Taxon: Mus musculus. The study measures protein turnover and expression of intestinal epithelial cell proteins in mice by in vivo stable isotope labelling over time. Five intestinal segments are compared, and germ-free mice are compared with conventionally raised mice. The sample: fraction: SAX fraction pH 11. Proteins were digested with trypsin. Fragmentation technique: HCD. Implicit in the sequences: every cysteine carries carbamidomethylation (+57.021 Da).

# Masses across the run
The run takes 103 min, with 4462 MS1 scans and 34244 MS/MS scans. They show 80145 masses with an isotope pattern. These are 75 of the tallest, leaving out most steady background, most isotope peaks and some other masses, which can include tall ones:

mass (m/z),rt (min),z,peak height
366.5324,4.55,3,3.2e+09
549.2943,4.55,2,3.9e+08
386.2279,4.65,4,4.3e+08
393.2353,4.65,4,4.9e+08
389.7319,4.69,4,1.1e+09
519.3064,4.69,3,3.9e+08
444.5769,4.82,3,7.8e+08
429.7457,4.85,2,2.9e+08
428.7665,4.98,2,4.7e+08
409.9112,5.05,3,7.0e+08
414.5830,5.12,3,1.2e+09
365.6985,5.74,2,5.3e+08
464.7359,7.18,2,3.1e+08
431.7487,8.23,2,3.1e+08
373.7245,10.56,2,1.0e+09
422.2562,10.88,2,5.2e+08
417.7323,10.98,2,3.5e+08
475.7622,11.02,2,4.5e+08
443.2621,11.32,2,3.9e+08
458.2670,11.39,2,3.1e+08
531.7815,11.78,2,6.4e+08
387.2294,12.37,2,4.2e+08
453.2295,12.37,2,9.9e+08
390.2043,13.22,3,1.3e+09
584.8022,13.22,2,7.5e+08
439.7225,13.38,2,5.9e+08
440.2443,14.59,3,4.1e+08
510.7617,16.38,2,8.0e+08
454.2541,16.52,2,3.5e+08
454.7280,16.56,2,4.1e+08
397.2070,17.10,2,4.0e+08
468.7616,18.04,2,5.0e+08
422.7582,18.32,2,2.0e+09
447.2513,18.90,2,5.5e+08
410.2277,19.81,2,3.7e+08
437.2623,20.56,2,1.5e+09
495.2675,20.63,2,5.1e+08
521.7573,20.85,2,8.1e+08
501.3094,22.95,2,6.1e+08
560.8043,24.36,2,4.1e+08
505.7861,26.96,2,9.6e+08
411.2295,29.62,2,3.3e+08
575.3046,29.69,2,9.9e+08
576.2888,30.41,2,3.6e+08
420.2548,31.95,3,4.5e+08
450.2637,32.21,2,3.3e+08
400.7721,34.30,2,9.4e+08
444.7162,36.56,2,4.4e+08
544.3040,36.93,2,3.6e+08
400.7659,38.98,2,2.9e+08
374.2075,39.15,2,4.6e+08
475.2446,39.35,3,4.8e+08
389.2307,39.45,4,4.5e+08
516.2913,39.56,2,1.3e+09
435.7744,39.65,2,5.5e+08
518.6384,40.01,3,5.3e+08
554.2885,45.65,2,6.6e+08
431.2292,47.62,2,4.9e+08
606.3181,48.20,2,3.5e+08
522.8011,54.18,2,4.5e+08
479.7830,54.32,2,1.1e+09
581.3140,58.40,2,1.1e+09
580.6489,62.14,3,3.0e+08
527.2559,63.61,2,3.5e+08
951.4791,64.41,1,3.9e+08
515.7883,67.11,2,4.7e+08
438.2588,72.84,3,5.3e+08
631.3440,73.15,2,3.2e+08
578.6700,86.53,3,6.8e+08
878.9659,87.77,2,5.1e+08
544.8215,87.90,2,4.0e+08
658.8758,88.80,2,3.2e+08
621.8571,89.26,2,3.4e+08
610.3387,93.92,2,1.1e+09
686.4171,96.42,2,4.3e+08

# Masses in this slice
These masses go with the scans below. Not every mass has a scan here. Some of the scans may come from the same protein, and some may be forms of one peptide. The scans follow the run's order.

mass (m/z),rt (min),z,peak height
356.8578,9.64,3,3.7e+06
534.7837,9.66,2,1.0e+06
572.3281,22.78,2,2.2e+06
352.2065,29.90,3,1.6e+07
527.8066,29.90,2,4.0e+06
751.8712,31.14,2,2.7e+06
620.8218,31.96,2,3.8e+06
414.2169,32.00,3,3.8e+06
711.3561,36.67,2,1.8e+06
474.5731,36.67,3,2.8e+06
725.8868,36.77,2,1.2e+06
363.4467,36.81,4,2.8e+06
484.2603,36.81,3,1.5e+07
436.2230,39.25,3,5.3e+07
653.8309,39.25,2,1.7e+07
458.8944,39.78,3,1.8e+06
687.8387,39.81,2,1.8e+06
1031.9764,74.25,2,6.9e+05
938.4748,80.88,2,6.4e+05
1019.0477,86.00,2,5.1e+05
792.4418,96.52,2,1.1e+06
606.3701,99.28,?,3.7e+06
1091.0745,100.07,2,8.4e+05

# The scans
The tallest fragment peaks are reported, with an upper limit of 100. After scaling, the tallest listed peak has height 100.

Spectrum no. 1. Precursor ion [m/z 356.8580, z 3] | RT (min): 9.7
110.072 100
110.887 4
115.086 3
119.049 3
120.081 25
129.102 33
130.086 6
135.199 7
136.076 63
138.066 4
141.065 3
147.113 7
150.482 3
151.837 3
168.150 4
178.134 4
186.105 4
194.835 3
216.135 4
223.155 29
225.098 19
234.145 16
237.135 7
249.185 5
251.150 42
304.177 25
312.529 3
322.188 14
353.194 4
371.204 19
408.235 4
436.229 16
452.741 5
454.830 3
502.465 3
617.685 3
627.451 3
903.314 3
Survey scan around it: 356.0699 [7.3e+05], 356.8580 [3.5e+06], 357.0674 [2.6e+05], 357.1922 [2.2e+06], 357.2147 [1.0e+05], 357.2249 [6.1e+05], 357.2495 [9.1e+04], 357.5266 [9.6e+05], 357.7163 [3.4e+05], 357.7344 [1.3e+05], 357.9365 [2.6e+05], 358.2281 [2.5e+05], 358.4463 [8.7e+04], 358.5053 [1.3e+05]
Matches:
  HLANYVHSK | 0.99
Annotation: 147.113 y1; 234.145 y2; 371.204 y3; 186.105 y3++; 251.150 b2; 322.188 b3; 436.229 b4; 129.102 y1-H2O; 130.086 y1-NH3; 216.135 y2-H2O; 353.194 y3-H2O; 304.177 b3-H2O; 223.155 a2; 408.235 a4; 225.098 internal HS; 237.135 internal VH; 110.072 H immonium; 136.076 Y immonium

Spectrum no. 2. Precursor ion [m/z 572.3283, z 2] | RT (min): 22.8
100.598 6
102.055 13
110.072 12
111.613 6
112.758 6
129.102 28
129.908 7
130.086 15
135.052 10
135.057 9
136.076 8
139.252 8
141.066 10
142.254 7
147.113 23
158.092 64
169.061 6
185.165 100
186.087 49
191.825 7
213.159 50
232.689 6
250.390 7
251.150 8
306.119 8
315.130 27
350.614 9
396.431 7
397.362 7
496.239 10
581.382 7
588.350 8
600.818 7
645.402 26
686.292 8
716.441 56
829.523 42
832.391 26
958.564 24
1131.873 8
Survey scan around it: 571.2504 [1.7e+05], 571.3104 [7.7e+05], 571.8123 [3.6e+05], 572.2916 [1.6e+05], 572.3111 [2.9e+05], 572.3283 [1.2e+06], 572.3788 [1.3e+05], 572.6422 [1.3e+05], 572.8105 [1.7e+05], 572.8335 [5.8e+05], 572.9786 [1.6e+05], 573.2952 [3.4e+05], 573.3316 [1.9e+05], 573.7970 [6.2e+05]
Matches:
  NAEIALRTQK | 0.99
Annotation: 147.113 y1; 645.402 y5; 716.441 y6; 829.523 y7; 958.564 y8; 186.087 b2; 315.130 b3; 129.102 y1-H2O; 130.086 y1-NH3; 169.061 b2-NH3; 158.092 a2; 102.055 E immonium

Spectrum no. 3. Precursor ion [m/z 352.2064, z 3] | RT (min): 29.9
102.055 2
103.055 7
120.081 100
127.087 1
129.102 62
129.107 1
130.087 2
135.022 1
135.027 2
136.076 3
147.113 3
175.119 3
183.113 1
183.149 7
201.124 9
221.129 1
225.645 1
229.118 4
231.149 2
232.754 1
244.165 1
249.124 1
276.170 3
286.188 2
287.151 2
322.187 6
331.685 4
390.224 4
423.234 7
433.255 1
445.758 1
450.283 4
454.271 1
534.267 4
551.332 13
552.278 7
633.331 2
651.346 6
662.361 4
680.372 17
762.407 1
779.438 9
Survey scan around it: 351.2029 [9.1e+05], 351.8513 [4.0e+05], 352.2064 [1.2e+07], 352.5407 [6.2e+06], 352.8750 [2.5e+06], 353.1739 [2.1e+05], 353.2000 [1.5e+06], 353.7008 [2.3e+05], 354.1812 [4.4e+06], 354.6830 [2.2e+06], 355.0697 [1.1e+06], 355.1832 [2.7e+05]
Matches:
  FKVETFRK | 0.99
Annotation: 147.113 y1; 450.283 y3; 225.645 y3++; 551.332 y4; 680.372 y5; 779.438 y6; 390.224 y6++; 454.271 y7++; 276.170 b2; 129.102 y1-H2O; 130.087 y1-NH3; 286.188 y2-NH3; 433.255 y3-NH3; 662.361 y5-H2O; 331.685 y5-H2O++; 762.407 y6-NH3; 445.758 y7-NH3++; 201.124 internal VE-CO; 221.129 internal TF-CO; 229.118 internal VE; 249.124 internal TF; 534.267 internal ETFR; 102.055 E immonium; 120.081 F immonium

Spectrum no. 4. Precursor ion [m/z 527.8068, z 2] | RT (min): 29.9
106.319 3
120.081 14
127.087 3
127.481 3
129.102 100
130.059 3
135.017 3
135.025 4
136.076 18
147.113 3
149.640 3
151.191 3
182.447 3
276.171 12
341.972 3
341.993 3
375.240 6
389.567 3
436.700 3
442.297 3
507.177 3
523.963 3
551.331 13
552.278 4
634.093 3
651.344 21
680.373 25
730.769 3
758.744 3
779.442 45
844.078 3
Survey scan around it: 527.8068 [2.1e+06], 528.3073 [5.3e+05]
Same neutral mass as scan 3, at another charge and at about the same time. Shared peaks include scan 3's b2, y1, y4, y5 and y6.
Matches:
  FKVETFRK | 0.99
Annotation: 147.113 y1; 551.331 y4; 680.373 y5; 779.442 y6; 276.171 b2; 375.240 b3; 129.102 y1-H2O; 120.081 F immonium

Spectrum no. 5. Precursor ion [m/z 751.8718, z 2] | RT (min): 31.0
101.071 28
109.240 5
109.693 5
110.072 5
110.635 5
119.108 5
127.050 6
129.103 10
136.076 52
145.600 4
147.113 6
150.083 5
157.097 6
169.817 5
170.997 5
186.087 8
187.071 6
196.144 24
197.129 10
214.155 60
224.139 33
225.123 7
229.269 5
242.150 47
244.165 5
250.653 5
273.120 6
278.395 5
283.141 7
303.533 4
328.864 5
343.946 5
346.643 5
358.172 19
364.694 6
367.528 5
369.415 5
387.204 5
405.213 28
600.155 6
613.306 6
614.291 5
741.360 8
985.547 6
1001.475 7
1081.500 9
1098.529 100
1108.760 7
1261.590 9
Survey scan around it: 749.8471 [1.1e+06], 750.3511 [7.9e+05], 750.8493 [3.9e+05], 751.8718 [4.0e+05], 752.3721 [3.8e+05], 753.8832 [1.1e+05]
Matches:
  QLYPSGQRSQPGQG | 0.90
Annotation: 358.172 y4; 1001.475 y10; 1098.529 y11; 1261.590 y12; 242.150 b2; 405.213 b3; 186.087 y2-H2O; 187.071 y2-NH3; 1081.500 y11-NH3; 224.139 b2-H2O; 225.123 b2-NH3; 387.204 b3-H2O; 613.306 b11-NH3++; 101.071 a1; 214.155 a2; 273.120 internal SGQ; 283.141 internal QPG; 136.076 Y immonium

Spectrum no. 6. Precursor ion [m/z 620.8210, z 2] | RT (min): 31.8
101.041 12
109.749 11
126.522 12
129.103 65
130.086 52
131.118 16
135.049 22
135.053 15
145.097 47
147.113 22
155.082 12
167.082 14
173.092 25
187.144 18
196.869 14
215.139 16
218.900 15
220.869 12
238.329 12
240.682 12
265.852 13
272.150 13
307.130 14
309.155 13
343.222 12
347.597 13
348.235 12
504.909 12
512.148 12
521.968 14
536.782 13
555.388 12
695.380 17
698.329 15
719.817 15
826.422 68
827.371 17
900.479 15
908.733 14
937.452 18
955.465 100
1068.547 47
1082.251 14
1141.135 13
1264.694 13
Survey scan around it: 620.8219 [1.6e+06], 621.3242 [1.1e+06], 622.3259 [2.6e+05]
Matches:
  ATIEMTRYQK | 0.99
Annotation: 147.113 y1; 695.380 y5; 826.422 y6; 955.465 y7; 1068.547 y8; 173.092 b2; 129.103 y1-H2O; 130.086 y1-NH3; 937.452 y7-H2O; 155.082 b2-H2O; 145.097 a2; 187.144 internal TI-CO; 215.139 internal TI

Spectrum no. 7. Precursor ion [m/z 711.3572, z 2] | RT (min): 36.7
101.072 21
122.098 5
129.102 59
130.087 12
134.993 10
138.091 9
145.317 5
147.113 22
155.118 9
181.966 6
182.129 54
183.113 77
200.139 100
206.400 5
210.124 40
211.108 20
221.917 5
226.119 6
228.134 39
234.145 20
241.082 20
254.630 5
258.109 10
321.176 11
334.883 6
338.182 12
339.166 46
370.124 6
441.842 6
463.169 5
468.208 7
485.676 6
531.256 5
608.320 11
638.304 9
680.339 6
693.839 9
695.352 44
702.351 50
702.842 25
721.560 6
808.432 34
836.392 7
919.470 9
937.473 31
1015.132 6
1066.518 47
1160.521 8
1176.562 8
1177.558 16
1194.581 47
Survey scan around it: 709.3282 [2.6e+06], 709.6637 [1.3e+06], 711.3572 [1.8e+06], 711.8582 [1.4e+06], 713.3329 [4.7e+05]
Matches:
  QVQEEISRMSSK | 0.99
Annotation: 147.113 y1; 234.145 y2; 321.176 y3; 608.320 y5; 695.352 y6; 808.432 y7; 937.473 y8; 1066.518 y9; 1194.581 y10; 228.134 b2; 638.304 b11++; 129.102 y1-H2O; 130.087 y1-NH3; 919.470 y8-H2O; 1176.562 y10-H2O; 1177.558 y10-NH3; 210.124 b2-H2O; 211.108 b2-NH3; 338.182 b3-H2O; 339.166 b3-NH3; 468.208 b4-NH3; 101.072 a1; 200.139 a2; 702.351 precursor-H2O++; 702.842 precursor-NH3++; 258.109 internal QE

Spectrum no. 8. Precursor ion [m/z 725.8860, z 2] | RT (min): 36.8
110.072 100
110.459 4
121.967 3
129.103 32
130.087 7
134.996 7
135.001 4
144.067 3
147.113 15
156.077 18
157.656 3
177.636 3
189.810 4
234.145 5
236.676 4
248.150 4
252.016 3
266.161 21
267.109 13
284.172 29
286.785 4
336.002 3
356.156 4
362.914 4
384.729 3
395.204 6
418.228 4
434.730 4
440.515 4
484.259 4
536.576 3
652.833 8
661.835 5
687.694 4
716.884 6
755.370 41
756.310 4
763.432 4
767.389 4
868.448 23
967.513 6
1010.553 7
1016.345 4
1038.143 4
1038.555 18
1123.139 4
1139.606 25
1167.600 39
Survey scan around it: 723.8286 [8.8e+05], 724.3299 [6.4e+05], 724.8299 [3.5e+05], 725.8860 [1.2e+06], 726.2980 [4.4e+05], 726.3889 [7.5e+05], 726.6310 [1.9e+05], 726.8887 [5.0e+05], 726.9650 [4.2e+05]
Matches:
  EGRLSPDIVAEHK | 0.98
Annotation: 147.113 y1; 284.172 y2; 755.370 b7; 868.448 b8; 434.730 b8++; 967.513 b9; 1038.555 b10; 1167.600 b11; 652.833 b12++; 129.103 y1-H2O; 130.087 y1-NH3; 266.161 y2-H2O; 395.204 y3-H2O; 1139.606 a11; 716.884 precursor-H2O++; 267.109 internal EH; 110.072 H immonium

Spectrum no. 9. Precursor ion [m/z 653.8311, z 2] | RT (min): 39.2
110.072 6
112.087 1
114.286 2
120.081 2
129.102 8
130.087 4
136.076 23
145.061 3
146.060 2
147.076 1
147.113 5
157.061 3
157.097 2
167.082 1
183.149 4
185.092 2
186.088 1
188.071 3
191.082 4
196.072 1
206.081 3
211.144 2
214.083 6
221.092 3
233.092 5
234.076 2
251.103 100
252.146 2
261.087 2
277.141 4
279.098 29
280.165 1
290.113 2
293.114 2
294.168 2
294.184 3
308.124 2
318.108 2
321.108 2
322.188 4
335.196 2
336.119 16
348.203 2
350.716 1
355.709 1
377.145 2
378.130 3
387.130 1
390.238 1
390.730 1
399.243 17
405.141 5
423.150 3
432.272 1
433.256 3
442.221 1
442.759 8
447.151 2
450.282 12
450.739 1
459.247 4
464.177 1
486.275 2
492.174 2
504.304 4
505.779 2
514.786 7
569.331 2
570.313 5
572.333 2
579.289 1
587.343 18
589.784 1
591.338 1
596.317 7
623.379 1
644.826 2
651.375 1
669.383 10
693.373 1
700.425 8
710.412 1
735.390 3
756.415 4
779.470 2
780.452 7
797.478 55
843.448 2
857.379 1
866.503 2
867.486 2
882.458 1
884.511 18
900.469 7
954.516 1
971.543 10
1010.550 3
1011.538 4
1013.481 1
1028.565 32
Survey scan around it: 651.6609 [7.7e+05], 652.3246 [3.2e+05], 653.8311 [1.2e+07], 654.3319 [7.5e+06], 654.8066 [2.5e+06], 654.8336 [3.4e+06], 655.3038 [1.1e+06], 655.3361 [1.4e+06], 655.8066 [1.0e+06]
Matches:
  DYGSSPLHRFK | 0.99
Annotation: 147.113 y1; 294.184 y2; 450.282 y3; 587.343 y4; 700.425 y5; 350.716 y5++; 797.478 y6; 399.243 y6++; 884.511 y7; 442.759 y7++; 971.543 y8; 486.275 y8++; 1028.565 y9; 514.786 y9++; 596.317 y10++; 279.098 b2; 336.119 b3; 423.150 b4; 857.379 b8; 1013.481 b9; 129.102 y1-H2O; 130.087 y1-NH3; 432.272 y3-H2O; 433.256 y3-NH3; 569.331 y4-H2O; 570.313 y4-NH3; 780.452 y6-NH3; 390.730 y6-NH3++; 866.503 y7-H2O; 867.486 y7-NH3; 954.516 y8-NH3; 1010.550 y9-H2O; 1011.538 y9-NH3; 505.779 y9-H2O++; 261.087 b2-H2O; 318.108 b3-H2O; 405.141 b4-H2O; 492.174 b5-H2O; 251.103 a2; 308.124 a3; 644.826 precursor-H2O++; 145.061 internal GS; 157.097 internal SP-CO; 167.082 internal SP-H2O; 183.149 internal PL-CO; 185.092 internal SP; 211.144 internal PL; 221.092 internal YG; 294.168 internal HR; 348.203 internal PLH; 504.304 internal PLHR; 651.375 internal PLHRF; 110.072 H immonium; 112.087 R-NH3 immonium; 120.081 F immonium; 136.076 Y immonium

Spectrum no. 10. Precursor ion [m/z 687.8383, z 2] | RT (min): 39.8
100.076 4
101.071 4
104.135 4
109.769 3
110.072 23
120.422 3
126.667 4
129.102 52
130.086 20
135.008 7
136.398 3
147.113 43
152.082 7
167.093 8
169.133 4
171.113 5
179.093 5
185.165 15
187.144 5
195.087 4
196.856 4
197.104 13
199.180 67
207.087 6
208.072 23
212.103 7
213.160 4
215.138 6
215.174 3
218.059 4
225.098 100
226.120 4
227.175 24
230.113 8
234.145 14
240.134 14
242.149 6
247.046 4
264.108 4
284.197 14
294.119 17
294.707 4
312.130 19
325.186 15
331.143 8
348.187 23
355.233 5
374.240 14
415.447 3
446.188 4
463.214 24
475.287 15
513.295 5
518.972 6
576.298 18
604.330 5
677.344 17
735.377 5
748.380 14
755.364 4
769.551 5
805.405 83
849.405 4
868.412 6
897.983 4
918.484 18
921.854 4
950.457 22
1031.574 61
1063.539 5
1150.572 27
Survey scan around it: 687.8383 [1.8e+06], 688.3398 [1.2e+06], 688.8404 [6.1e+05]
Matches:
  SHSITNMETGGLK | 0.99
Annotation: 147.113 y1; 374.240 y4; 475.287 y5; 604.330 y6; 735.377 y7; 849.405 y8; 950.457 y9; 1063.539 y10; 1150.572 y11; 225.098 b2; 312.130 b3; 129.102 y1-H2O; 130.086 y1-NH3; 207.087 b2-H2O; 294.119 b3-H2O; 197.104 a2; 110.072 H immonium

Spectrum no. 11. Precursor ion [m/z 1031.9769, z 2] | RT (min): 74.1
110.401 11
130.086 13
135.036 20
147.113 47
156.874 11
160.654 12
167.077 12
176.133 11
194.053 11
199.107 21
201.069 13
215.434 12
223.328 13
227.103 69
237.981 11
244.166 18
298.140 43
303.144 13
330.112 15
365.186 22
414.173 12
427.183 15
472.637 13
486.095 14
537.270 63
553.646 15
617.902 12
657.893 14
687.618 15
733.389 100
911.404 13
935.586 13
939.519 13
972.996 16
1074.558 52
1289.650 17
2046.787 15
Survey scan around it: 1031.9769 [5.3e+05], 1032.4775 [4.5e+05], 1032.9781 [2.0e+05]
Matches:
  MSEPEAETNGGNLPVTASMK | 0.90
Annotation: 147.113 y1; 365.186 y3; 537.270 y5; 733.389 y7; 1074.558 y11; 1289.650 y13; 130.086 y1-NH3; 201.069 b2-H2O; 330.112 b3-H2O; 199.107 internal EP-CO; 227.103 internal EP; 298.140 internal PEA; 427.183 internal EPEA

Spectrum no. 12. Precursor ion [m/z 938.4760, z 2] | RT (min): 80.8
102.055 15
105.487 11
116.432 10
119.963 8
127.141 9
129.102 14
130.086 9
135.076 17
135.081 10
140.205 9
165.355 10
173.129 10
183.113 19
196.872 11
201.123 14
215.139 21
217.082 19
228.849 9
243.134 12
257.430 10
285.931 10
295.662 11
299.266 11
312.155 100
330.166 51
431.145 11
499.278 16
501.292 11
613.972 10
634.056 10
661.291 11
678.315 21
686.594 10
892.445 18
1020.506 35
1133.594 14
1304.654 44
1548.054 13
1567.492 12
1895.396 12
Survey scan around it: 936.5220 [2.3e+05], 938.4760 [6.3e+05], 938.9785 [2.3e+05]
Matches:
  ISELEGNLQTLRNSNST | 0.90
Annotation: 678.315 y6; 892.445 y8; 1020.506 y9; 1133.594 y10; 1304.654 y12; 201.123 b2; 330.166 b3; 102.055 y1-H2O; 661.291 y6-NH3; 183.113 b2-H2O; 312.155 b3-H2O; 173.129 a2; 215.139 internal TL; 217.082 internal SE; 243.134 internal EL

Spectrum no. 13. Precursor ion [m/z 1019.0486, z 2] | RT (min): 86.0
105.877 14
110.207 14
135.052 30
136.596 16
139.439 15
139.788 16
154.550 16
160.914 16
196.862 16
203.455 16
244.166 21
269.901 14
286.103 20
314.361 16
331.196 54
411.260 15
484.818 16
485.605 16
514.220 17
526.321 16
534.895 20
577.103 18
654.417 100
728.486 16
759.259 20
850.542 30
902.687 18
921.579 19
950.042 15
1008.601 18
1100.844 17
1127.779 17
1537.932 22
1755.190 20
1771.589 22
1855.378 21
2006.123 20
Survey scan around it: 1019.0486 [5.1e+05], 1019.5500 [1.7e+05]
Matches:
  ELSESVQQQSAPVPLISPK | 0.90
Annotation: 244.166 y2; 331.196 y3; 654.417 y6; 850.542 y8; 921.579 y9; 1008.601 y10; 411.260 internal PLIS

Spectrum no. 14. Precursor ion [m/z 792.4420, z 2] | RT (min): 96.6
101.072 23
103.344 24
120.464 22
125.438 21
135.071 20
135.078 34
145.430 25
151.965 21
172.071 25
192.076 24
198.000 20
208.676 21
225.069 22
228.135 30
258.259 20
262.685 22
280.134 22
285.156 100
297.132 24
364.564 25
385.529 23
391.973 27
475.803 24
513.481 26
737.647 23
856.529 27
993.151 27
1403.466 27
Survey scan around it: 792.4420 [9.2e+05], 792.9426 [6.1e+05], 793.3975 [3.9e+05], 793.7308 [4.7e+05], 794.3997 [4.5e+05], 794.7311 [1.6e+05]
Matches:
  LNGLQDSAQLGNLLK | 0.60
Annotation: 856.529 y8; 228.135 b2; 285.156 b3; 101.072 Q immonium

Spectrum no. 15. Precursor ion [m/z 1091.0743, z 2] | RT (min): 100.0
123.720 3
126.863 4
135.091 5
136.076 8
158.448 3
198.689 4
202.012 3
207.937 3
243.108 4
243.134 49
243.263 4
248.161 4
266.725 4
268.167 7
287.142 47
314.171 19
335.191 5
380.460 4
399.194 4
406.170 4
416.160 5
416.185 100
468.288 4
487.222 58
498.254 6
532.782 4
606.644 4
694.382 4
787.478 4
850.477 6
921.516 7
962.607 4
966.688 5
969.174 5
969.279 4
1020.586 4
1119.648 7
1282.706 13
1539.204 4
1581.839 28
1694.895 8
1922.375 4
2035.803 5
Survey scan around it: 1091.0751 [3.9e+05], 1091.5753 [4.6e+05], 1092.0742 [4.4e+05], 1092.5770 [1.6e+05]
Matches:
  [Acetyl]-MIEAIGNQYVVARPVYSTK | 0.99
Annotation: 248.161 y2; 335.191 y3; 498.254 y4; 694.382 y6; 850.477 y7; 921.516 y8; 1020.586 y9; 1119.648 y10; 1282.706 y11; 1581.839 y14; 287.142 b2; 416.185 b3; 487.222 b4; 243.108 internal NQ; 243.134 internal IE; 314.171 internal IEA; 406.170 internal NQY; 136.076 Y immonium

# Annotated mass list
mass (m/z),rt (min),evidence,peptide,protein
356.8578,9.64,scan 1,HLANYVHSK,Gla
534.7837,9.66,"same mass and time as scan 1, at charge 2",HLANYVHSK,Gla
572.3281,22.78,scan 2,NAEIALRTQK,Nup58
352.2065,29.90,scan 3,FKVETFRK,Pebp1
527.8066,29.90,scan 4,FKVETFRK,Pebp1
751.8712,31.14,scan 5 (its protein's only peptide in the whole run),QLYPSGQRSQPGQG,Acsf3 (rests on one peptide)
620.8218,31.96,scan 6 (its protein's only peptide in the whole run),ATIEMTRYQK,Oxa1l (rests on one peptide)
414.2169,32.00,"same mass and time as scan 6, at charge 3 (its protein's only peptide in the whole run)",ATIEMTRYQK,Oxa1l (rests on one peptide)
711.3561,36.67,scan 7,QVQEEISRMSSK,Nup58
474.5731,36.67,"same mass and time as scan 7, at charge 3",QVQEEISRMSSK,Nup58
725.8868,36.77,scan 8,EGRLSPDIVAEHK,Nqo1
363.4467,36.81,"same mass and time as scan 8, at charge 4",EGRLSPDIVAEHK,Nqo1
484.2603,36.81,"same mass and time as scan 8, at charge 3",EGRLSPDIVAEHK,Nqo1
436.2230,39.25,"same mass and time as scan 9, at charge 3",DYGSSPLHRFK,Ptbp1
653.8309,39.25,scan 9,DYGSSPLHRFK,Ptbp1
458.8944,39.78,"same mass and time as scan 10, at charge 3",SHSITNMETGGLK,Erbin
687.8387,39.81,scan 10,SHSITNMETGGLK,Erbin
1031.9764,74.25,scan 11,MSEPEAETNGGNLPVTASMK,Erbin
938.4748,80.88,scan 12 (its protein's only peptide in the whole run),ISELEGNLQTLRNSNST,Ppp1r9b (rests on one peptide)
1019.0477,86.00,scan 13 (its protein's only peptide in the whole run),ELSESVQQQSAPVPLISPK,Zmynd8 (rests on one peptide)
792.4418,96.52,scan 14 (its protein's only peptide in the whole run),LNGLQDSAQLGNLLK (uncertain),"Ppp1r37, if the peptide is right (rests on one peptide)"
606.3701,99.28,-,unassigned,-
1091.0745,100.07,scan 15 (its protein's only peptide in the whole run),[Acetyl]-MIEAIGNQYVVARPVYSTK,Slc26a3 (rests on one peptide)

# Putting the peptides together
- Scans 2 and 7: 2 peptides of Nucleoporin p58/p45 (Nup58, Q8R332). These scans cover residues 255-266 and 309-318 of its 587 residues.
- Scans 10 and 11: 2 peptides of Erbin (Erbin, Q80TH2). These scans cover residues 558-577 and 867-879 of its 1402 residues.